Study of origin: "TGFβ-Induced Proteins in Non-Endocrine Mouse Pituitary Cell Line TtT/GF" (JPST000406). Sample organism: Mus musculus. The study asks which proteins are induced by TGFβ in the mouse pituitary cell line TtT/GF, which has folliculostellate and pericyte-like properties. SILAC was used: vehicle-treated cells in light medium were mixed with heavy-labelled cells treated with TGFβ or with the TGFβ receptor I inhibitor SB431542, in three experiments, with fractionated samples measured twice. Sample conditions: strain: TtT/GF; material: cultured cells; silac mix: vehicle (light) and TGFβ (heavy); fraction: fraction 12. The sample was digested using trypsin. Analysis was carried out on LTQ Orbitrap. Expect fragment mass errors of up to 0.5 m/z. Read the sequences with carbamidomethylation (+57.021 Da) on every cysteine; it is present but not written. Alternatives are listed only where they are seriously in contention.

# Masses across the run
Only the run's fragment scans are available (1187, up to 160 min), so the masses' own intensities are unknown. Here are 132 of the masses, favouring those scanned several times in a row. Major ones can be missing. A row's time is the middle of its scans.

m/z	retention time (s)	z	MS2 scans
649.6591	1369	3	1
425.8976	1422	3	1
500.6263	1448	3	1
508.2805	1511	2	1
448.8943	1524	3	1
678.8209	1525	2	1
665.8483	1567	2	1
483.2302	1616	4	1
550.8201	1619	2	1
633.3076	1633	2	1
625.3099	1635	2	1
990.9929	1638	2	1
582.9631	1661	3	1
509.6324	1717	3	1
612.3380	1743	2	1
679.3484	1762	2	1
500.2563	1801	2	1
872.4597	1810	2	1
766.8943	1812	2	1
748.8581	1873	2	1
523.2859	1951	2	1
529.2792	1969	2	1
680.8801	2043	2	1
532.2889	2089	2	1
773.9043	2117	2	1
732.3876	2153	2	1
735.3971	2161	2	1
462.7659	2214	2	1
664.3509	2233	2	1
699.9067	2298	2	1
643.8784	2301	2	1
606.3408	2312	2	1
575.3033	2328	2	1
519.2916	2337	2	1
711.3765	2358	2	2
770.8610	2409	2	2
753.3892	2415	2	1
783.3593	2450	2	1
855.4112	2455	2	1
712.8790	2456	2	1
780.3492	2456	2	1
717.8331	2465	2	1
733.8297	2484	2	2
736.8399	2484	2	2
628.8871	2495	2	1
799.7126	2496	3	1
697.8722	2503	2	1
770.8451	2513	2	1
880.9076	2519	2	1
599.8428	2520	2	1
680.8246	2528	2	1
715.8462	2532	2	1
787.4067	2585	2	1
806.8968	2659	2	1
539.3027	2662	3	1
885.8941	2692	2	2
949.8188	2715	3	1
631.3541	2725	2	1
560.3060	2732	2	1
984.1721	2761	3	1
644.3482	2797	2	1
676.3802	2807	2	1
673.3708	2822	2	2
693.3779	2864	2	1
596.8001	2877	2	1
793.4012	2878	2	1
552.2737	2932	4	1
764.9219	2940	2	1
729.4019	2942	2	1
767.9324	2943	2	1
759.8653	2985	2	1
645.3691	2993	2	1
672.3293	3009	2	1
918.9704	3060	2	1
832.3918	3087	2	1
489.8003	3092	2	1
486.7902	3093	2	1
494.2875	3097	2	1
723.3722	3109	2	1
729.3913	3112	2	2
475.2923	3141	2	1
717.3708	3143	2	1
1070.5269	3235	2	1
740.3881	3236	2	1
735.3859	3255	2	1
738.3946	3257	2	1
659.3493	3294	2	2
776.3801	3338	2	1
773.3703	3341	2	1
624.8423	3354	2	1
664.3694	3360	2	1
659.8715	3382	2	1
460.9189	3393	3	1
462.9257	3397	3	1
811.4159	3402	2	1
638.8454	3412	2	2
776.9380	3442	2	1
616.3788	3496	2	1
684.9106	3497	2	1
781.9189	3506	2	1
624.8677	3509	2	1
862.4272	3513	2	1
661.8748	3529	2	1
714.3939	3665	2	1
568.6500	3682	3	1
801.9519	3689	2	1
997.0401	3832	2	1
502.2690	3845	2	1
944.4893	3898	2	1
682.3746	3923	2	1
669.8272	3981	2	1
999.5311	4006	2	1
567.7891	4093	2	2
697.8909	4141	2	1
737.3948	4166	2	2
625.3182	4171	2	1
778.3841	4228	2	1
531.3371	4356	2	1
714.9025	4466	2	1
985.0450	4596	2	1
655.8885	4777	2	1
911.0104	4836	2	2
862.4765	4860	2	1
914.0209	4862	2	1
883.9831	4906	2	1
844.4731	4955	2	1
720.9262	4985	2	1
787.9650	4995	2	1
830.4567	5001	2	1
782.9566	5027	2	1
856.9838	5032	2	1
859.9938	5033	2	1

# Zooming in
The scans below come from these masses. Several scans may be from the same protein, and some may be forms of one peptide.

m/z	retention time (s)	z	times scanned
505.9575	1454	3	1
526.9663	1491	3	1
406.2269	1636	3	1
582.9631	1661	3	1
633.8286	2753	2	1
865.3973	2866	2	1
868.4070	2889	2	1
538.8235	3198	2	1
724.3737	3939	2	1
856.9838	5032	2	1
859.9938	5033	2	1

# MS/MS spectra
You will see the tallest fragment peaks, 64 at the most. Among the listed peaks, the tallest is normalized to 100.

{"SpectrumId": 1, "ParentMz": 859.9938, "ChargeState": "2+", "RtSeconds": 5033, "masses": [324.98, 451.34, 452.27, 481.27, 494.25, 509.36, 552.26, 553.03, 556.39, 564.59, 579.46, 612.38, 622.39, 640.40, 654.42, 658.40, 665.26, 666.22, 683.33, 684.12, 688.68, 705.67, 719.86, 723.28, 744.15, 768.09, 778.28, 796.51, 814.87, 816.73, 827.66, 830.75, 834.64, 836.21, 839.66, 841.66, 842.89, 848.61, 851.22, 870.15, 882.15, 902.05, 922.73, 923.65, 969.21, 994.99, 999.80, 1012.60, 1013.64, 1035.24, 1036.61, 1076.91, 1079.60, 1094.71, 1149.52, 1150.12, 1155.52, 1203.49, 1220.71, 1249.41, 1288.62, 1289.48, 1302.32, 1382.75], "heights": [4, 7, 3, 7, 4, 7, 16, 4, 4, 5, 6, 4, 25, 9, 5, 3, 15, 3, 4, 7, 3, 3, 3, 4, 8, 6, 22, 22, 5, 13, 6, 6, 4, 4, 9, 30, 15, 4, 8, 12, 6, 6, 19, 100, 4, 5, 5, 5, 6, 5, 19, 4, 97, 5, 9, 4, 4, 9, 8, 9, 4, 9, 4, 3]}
Call: EQLQALIPYVLNPSK(+6), 99%
Source protein: Atlastin-3 (Atl3, Q91YH5)
Marked peaks:
  451.34 y4
  923.65 y8
  1036.61 y9
  1149.52 y10
  1220.71 y11
  683.33 b6
  796.51 b7
  1155.52 b10
  1382.75 b12
  481.27 b4-H2O
  552.26 b5-H2O
  665.26 b6-H2O
  778.28 b7-H2O
  666.22 b6-H2O M+1

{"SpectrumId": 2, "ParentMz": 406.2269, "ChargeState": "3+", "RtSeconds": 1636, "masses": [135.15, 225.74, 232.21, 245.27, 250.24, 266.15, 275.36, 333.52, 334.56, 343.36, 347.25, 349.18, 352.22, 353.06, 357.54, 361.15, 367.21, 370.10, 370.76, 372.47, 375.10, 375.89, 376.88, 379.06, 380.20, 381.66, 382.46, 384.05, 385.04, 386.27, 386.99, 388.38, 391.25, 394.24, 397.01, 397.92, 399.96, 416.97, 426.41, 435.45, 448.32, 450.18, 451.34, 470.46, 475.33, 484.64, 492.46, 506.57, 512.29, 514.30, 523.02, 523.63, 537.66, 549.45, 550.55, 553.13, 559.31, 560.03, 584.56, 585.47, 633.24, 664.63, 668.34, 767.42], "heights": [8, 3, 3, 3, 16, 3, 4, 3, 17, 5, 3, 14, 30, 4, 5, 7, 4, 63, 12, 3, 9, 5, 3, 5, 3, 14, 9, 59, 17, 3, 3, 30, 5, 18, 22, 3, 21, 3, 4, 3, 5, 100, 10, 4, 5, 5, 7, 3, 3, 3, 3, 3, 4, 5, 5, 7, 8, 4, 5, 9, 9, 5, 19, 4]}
Call: VK(+6)GDM(ox)DVTVPK(+6), 99%
Source protein: AHNAK nucleoprotein (Ahnak, E9Q616)
Marked peaks:
  250.24 y2
  349.18 y3
  450.18 y4
  549.45 y5
  559.31 y10(2+)
  553.13 b5
  668.34 b6
  334.56 b6(2+)
  767.42 b7
  384.05 b7(2+)
  375.10 b7-H2O(2+)
  451.34 y4 M+1

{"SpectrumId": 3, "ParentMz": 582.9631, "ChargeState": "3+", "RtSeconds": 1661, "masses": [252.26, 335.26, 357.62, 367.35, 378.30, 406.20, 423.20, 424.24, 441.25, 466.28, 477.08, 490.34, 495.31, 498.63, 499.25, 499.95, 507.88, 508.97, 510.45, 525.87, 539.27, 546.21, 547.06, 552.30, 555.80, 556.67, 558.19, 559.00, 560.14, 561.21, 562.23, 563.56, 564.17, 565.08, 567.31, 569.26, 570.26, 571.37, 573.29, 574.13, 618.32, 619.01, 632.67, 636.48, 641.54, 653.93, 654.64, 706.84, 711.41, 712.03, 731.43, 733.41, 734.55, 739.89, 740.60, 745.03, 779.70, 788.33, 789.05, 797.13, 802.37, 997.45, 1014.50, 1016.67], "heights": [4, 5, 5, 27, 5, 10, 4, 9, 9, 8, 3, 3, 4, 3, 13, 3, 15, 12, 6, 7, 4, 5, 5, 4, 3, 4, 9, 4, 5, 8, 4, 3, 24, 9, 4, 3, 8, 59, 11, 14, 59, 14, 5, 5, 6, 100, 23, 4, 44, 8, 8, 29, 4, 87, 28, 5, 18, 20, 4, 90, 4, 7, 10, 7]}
Call: GPNGDAGR(+6)PGEPGLMGPR(+6), 99%
Source protein: Collagen alpha-2(I) chain (Col1a2, Q01149)
Marked peaks:
  335.26 y3
  466.28 y4
  636.48 y6
  733.41 y7
  367.35 y7(2+)
  1016.67 y10
  653.93 y13(2+)
  711.41 y14(2+)
  739.89 y15(2+)
  797.13 y16(2+)
  564.17 y17(3+)
  441.25 b5
  569.26 b7
  731.43 b8
  1014.50 b11
  507.88 b11(2+)
  641.54 b14(2+)
  706.84 b15(2+)
  423.20 b5-H2O
  424.24 b5-NH3
  552.30 b7-NH3
  618.32 y12(2+) or y6-H2O
  734.55 y7 M+1

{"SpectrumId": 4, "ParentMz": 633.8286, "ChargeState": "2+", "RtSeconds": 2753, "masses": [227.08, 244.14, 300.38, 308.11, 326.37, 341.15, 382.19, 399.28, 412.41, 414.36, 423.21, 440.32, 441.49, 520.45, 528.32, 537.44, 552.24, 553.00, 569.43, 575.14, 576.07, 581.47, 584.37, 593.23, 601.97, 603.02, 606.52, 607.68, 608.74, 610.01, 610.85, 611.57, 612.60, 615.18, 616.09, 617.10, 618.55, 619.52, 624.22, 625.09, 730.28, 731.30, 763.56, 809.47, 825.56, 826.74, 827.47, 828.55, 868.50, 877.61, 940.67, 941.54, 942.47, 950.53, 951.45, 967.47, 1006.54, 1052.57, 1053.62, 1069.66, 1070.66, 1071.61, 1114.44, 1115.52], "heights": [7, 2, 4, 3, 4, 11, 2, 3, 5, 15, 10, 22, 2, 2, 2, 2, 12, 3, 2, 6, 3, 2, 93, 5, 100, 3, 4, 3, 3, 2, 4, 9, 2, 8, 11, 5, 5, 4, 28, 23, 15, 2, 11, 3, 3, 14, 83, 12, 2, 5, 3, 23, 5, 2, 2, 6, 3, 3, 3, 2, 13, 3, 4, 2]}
Call: VPENPPSM(ox)VFK(+6), 95%
Source protein: Transgelin (Tagln, P37804)
Marked peaks:
  300.38 y2
  399.28 y3
  730.28 y6
  827.47 y7
  414.36 y7(2+)
  941.54 y8
  1070.66 y9
  584.37 y10(2+)
  440.32 b4
  537.44 b5
  868.50 b8
  967.47 b9
  1114.44 b10
  382.19 y3-NH3
  528.32 y4-H2O
  809.47 y7-H2O
  1052.57 y9-H2O
  423.21 b4-NH3
  950.53 b9-NH3
  441.49 b4 M+1
  731.30 y6 M+1
  828.55 y7 M+1
  942.47 y8 M+1
  1071.61 y9 M+1
  1115.52 b10 M+1

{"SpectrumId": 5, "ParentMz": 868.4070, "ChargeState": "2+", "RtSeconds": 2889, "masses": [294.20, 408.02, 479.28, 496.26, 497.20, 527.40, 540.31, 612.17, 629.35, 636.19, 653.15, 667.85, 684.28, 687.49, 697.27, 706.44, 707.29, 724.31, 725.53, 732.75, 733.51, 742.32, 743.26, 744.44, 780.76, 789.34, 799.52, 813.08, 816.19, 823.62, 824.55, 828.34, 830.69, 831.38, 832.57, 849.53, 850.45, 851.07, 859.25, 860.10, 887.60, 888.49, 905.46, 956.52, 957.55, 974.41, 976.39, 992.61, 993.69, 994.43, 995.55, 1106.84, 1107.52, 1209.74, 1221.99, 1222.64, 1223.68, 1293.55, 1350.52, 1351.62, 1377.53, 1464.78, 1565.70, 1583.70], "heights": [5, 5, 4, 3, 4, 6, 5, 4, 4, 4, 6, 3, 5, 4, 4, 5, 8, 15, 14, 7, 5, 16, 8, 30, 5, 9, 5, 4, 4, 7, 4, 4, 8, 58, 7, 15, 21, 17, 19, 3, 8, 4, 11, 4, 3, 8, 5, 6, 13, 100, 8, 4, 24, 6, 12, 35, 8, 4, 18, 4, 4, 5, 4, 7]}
Call: ASLNGADIYSGCCTLK(+6), 99%
Source protein: Heterogeneous nuclear ribonucleoprotein L (Hnrnpl, Q8R081)
Marked peaks:
  527.40 y4
  744.44 y6
  831.38 y7
  994.43 y8
  1107.52 y9
  1222.64 y10
  1293.55 y11
  1350.52 y12
  1464.78 y13
  732.75 y13(2+)
  789.34 y14(2+)
  629.35 b7
  742.32 b8
  905.46 b9
  992.61 b10
  1583.70 b15
  976.39 y8-H2O
  496.26 b6-H2O
  497.20 b6-NH3
  612.17 b7-NH3
  974.41 b10-H2O
  1565.70 b15-H2O
  859.25 parent-H2O(2+)
  743.26 b8 M+1
  832.57 y7 M+1
  995.55 y8 M+1
  1223.68 y10 M+1

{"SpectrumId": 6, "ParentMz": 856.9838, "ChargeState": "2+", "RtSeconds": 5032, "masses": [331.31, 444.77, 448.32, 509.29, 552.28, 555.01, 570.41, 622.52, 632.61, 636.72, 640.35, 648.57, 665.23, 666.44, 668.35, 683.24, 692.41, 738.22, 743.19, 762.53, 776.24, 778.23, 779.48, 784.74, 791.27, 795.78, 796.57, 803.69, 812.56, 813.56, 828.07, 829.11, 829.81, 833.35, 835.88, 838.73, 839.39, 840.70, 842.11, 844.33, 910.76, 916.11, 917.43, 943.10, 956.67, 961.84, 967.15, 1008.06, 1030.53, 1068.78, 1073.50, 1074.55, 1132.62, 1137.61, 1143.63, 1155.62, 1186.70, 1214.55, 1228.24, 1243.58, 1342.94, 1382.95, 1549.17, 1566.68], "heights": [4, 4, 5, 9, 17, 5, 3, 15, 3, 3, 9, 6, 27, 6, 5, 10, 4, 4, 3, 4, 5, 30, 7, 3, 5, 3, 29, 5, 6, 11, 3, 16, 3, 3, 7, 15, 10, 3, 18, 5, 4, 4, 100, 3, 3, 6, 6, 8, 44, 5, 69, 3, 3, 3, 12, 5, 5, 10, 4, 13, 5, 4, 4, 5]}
Compared with scan 1, the neutral mass is about 6.02 Da lighter. The peaks in common include scan 1's b6, b7 and b10. Moved by the same mass: that scan's y8 to 917.43, y9 to 1030.53, y10 to 1143.63, y11 to 1214.55.
Call: EQLQALIPYVLNPSK, 99%
Source protein: Atlastin-3 (Atl3, Q91YH5)
Marked peaks:
  917.43 y8
  1030.53 y9
  1143.63 y10
  1214.55 y11
  683.24 b6
  796.57 b7
  1155.62 b10
  640.35 y6-NH3
  552.28 b5-H2O
  665.23 b6-H2O
  779.48 b7-NH3
  1137.61 b10-H2O

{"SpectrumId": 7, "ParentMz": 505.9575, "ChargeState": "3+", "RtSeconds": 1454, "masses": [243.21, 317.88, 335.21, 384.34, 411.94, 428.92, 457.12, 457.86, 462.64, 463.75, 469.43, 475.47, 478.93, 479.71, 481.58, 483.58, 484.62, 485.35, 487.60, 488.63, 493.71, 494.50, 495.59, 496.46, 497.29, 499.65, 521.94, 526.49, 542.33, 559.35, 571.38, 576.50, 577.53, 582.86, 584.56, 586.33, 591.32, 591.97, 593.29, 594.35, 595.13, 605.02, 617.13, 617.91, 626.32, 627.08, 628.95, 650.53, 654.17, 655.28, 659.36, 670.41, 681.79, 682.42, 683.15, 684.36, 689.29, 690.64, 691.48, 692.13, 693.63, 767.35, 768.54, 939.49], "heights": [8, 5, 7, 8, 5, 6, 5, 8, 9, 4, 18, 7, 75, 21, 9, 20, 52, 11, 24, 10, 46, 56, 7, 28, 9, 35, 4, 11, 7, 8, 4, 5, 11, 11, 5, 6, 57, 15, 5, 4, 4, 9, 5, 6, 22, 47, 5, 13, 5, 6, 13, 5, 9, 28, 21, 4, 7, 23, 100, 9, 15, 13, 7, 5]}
Call: K(+6)EAPPM(ox)EK(+6)PEVVK(+6), 95%
Source protein: Small ribosomal subunit protein uS19 (Rps15, P62843)
Marked peaks:
  577.53 y5
  494.50 y8(2+)
  591.32 y10(2+)
  627.08 y11(2+)
  691.48 y12(2+)
  335.21 b3
  939.49 b8
  559.35 y5-H2O
  485.35 y8-H2O(2+)
  682.42 b12(2+) or y12-H2O(2+)

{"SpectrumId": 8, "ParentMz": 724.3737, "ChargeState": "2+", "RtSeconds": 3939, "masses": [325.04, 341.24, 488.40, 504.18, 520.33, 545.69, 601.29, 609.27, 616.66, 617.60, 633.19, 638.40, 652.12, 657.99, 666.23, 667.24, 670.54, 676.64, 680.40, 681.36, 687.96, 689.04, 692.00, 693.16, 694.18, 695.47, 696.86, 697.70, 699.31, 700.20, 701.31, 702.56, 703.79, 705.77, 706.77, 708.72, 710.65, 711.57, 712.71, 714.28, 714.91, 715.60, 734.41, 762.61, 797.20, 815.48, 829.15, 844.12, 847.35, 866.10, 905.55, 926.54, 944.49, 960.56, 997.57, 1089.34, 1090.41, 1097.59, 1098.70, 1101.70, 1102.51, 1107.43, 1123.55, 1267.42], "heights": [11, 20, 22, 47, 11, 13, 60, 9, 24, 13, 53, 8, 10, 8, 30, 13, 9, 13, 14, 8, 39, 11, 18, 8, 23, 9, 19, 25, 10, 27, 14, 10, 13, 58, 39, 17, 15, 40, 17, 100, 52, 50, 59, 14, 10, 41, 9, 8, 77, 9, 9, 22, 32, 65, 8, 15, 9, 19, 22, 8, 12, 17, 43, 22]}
Call: GGPIYIITEYCR(+6), 99%
Source protein: Platelet-derived growth factor receptor beta (Pdgfrb, P05622)
Marked peaks:
  341.24 y2
  504.18 y3
  633.19 y4
  734.41 y5
  847.35 y6
  960.56 y7
  1123.55 y8
  325.04 b4
  488.40 b5
  601.29 b6
  714.28 b7
  815.48 b8
  944.49 b9
  1107.43 b10
  1267.42 b11
  926.54 b9-H2O
  714.91 parent-H2O(2+)

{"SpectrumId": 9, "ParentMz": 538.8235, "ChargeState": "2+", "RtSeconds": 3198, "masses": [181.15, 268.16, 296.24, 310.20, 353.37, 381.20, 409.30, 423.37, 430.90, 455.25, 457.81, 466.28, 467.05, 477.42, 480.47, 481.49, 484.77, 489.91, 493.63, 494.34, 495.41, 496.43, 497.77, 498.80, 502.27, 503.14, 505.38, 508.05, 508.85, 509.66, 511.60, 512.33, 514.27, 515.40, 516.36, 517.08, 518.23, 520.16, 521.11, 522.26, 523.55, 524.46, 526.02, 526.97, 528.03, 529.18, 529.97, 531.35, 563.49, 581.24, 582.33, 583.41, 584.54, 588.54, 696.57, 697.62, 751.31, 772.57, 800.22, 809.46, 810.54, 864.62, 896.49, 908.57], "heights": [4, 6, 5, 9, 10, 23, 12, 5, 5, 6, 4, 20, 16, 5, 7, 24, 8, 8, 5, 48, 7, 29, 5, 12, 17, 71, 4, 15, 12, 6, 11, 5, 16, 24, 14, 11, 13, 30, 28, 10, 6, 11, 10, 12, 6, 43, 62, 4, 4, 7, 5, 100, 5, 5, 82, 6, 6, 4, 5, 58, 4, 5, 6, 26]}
Call: APVLLSSLDR(+6), 99%
Source protein: Prostaglandin F2 receptor negative regulator (Ptgfrn, Q9WV91)
Marked peaks:
  181.15 y1
  296.24 y2
  409.30 y3
  496.43 y4
  583.41 y5
  696.57 y6
  809.46 y7
  908.57 y8
  503.14 y9(2+)
  268.16 b3
  381.20 b4
  494.34 b5
  581.24 b6
  896.49 b9
  563.49 b6-H2O
  353.37 a4
  529.97 parent-H2O(2+)
  495.41 b5 M+1
  584.54 y5 M+1
  697.62 y6 M+1
  810.54 y7 M+1

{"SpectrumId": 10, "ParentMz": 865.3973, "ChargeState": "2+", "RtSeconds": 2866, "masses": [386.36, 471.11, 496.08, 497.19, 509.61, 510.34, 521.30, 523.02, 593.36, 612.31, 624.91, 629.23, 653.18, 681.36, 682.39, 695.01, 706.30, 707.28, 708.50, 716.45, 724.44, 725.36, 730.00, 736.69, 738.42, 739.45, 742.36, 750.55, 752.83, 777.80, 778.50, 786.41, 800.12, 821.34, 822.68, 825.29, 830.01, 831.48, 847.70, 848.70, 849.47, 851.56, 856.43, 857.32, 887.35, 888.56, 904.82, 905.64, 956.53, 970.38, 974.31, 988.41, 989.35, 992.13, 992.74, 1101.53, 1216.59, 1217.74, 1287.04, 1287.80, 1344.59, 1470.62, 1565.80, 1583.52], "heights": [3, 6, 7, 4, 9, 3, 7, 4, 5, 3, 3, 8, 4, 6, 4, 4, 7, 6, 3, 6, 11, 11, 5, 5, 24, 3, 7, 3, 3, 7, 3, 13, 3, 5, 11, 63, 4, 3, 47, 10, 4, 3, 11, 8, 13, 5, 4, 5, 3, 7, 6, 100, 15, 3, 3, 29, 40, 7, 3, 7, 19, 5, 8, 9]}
Relative to scan 5, this peptide measures about 6.02 Da lighter. The peaks in common include scan 5's b7, b8 and b15. Moved by the same mass: scan 5's y4 to 521.30, y6 to 738.42, y7 to 825.29, y8 to 988.41, y9 to 1101.53.
Call: ASLNGADIYSGCCTLK, 99%
Source protein: Heterogeneous nuclear ribonucleoprotein L (Hnrnpl, Q8R081)
Marked peaks:
  521.30 y4
  681.36 y5
  738.42 y6
  825.29 y7
  988.41 y8
  1101.53 y9
  1216.59 y10
  1344.59 y12
  730.00 y13(2+)
  786.41 y14(2+)
  830.01 y15(2+)
  629.23 b7
  742.36 b8
  1470.62 b14
  1583.52 b15
  970.38 y8-H2O
  612.31 b7-NH3
  724.44 b8-H2O
  887.35 b9-H2O
  1565.80 b15-H2O
  856.43 parent-H2O(2+)
  739.45 y6 M+1
  989.35 y8 M+1
  1217.74 y10 M+1

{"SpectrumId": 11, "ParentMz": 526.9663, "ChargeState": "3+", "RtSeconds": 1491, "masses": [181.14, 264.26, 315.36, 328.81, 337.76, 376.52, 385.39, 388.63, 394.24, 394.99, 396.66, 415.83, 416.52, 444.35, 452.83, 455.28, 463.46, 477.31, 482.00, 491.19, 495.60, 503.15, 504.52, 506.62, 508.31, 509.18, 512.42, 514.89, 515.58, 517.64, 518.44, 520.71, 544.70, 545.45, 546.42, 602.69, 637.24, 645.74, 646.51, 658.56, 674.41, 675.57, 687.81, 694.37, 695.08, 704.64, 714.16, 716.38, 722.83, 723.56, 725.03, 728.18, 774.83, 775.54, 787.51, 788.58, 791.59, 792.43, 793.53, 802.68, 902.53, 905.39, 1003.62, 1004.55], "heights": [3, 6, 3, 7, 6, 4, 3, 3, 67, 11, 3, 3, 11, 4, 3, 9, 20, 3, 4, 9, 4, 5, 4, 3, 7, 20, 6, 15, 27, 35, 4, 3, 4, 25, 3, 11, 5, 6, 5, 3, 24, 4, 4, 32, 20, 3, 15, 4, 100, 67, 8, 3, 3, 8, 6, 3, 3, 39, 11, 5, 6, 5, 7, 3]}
Call: K(+6)GPSTVTDLEETK(+6)R(+6), 99%
Source protein: AP-2 complex subunit alpha-2 (Ap2a2, P17427)
Marked peaks:
  181.14 y1
  315.36 y2
  416.52 y3
  545.45 y4
  674.41 y5
  337.76 y5(2+)
  787.51 y6
  394.24 y6(2+)
  902.53 y7
  1003.62 y8
  602.69 y10(2+)
  694.37 y12(2+)
  463.46 y12(3+)
  722.83 y13(2+)
  477.31 b5
  792.43 b8
  517.64 b10(2+)
  714.16 y13-H2O(2+)
  509.18 b10-H2O(2+) or b10-NH3(2+)
  546.42 y4 M+1
  675.57 y5 M+1
  788.58 y6 M+1
  793.53 b8 M+1
  1004.55 y8 M+1

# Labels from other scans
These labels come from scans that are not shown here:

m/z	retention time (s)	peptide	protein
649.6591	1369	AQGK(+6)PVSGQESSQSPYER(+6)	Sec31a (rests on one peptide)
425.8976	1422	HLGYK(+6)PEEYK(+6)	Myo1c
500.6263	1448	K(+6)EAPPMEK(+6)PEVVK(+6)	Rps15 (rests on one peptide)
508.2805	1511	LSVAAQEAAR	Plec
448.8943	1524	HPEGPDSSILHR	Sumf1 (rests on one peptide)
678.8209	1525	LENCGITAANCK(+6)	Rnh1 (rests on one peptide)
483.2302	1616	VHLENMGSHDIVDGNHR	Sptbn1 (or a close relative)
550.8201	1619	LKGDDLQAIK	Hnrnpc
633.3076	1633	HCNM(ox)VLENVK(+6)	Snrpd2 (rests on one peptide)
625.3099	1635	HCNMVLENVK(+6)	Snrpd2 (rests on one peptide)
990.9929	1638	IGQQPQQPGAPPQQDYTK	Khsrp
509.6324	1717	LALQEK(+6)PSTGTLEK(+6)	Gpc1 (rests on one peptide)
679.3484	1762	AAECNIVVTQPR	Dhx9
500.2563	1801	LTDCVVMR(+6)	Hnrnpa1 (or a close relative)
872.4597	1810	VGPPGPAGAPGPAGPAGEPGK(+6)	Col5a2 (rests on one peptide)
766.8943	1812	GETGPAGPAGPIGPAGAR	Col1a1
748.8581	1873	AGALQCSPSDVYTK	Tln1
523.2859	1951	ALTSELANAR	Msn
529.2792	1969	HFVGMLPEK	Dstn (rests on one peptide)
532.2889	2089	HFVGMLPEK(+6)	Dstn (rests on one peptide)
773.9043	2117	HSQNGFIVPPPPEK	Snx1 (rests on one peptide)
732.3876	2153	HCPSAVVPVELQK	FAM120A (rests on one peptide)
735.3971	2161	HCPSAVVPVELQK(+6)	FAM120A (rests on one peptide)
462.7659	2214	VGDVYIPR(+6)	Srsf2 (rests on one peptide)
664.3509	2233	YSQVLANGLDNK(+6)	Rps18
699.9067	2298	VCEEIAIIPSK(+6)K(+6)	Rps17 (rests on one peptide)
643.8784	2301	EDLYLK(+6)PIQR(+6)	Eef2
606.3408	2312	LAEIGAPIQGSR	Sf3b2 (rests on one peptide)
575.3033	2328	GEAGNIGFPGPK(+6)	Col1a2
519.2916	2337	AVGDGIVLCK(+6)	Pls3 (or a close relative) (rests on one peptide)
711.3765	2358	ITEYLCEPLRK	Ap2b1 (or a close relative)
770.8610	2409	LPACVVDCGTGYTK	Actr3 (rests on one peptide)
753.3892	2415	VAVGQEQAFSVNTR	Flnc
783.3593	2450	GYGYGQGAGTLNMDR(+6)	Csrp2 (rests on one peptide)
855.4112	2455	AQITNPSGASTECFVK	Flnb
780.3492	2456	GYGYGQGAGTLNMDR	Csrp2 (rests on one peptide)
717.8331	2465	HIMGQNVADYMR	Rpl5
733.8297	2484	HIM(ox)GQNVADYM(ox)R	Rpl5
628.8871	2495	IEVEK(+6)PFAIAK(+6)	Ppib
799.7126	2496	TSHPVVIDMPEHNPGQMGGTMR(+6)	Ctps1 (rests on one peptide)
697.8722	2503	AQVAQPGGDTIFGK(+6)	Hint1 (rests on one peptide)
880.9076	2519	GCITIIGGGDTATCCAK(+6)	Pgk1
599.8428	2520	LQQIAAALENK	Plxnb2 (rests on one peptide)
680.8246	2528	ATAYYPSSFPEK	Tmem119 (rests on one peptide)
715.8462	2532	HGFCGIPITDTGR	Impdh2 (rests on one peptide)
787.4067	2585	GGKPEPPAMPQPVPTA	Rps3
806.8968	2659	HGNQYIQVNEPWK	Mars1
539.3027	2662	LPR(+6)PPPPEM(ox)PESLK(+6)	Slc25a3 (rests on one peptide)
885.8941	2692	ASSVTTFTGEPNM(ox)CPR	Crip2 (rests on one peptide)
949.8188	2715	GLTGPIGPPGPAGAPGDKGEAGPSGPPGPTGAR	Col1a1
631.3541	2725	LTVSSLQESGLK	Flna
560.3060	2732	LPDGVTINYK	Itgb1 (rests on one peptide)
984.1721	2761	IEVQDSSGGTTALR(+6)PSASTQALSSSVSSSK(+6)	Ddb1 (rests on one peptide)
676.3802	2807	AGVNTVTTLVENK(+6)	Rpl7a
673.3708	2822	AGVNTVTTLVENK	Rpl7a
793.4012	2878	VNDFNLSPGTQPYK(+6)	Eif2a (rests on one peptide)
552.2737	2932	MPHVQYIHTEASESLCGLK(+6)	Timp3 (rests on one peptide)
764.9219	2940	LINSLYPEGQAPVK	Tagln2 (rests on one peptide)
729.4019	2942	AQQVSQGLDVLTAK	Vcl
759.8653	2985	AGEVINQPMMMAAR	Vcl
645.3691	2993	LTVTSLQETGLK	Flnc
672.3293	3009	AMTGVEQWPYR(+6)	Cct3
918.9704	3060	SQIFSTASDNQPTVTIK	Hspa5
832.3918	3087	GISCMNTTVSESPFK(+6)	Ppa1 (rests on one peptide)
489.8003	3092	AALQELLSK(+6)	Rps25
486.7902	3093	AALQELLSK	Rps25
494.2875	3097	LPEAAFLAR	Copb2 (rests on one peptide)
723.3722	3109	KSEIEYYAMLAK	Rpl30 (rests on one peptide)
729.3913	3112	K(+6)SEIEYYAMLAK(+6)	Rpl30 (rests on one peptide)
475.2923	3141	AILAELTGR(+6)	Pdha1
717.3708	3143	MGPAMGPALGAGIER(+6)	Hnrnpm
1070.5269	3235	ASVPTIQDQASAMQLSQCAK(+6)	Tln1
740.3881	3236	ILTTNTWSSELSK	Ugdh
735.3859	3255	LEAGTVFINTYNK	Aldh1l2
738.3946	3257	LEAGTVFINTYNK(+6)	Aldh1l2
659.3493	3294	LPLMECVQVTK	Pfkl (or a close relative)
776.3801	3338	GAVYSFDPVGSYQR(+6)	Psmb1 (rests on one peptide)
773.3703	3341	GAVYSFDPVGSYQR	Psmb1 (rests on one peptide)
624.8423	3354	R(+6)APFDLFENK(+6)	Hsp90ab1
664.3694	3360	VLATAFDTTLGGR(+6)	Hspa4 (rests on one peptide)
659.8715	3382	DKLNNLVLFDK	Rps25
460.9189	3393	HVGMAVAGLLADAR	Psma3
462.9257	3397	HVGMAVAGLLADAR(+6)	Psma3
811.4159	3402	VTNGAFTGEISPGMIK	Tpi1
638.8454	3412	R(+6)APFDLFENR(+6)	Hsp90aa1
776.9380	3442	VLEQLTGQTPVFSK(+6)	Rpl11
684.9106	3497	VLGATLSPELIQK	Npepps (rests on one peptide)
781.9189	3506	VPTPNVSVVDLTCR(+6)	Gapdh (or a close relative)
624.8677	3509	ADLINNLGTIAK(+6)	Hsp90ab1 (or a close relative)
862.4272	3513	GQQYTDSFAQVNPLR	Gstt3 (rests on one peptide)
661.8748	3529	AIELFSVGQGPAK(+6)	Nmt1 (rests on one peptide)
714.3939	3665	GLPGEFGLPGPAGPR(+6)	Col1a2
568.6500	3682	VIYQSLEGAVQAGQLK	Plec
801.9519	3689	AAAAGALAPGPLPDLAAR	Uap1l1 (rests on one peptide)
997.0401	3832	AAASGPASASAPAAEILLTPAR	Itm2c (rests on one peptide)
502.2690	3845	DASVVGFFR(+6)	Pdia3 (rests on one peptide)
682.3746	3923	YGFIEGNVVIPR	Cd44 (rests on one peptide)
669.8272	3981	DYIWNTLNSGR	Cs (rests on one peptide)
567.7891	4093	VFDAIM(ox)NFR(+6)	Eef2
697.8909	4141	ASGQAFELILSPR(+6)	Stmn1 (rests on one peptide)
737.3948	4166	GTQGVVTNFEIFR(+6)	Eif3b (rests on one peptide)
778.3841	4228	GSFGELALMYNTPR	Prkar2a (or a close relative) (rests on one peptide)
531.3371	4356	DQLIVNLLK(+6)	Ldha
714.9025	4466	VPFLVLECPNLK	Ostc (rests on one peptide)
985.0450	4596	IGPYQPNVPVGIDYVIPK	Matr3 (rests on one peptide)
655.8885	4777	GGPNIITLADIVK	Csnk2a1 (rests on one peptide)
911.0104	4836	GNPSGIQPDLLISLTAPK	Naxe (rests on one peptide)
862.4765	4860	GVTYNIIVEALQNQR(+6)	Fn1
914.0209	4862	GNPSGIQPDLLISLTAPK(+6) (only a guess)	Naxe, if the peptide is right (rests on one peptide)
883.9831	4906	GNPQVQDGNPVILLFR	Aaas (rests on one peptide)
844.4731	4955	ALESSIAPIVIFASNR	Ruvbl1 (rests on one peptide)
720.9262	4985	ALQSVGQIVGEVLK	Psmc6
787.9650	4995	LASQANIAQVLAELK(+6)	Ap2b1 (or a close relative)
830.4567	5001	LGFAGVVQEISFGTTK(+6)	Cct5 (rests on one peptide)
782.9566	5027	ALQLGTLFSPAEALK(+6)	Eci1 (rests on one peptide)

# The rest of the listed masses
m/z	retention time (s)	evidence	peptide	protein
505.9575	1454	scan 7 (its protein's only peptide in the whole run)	K(+6)EAPPM(ox)EK(+6)PEVVK(+6)	Rps15 (rests on one peptide)
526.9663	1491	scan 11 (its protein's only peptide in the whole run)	K(+6)GPSTVTDLEETK(+6)R(+6)	Ap2a2 (rests on one peptide)
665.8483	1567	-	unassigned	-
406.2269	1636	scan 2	VK(+6)GDM(ox)DVTVPK(+6)	Ahnak
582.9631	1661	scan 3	GPNGDAGR(+6)PGEPGLMGPR(+6)	Col1a2
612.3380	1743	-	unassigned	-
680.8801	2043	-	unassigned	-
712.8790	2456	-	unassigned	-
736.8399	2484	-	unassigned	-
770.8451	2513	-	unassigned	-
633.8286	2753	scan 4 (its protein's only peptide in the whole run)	VPENPPSM(ox)VFK(+6)	Tagln (rests on one peptide)
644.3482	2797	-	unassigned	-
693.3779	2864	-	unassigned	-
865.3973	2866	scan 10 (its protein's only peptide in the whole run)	ASLNGADIYSGCCTLK	Hnrnpl (rests on one peptide)
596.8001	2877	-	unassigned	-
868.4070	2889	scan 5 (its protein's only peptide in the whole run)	ASLNGADIYSGCCTLK(+6)	Hnrnpl (rests on one peptide)
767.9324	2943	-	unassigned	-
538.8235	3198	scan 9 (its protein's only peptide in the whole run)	APVLLSSLDR(+6)	Ptgfrn (rests on one peptide)
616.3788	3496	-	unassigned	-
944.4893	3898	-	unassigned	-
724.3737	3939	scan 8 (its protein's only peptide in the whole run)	GGPIYIITEYCR(+6)	Pdgfrb (rests on one peptide)
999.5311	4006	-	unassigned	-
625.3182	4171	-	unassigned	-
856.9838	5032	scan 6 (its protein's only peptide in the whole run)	EQLQALIPYVLNPSK	Atl3 (rests on one peptide)
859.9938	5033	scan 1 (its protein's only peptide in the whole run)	EQLQALIPYVLNPSK(+6)	Atl3 (rests on one peptide)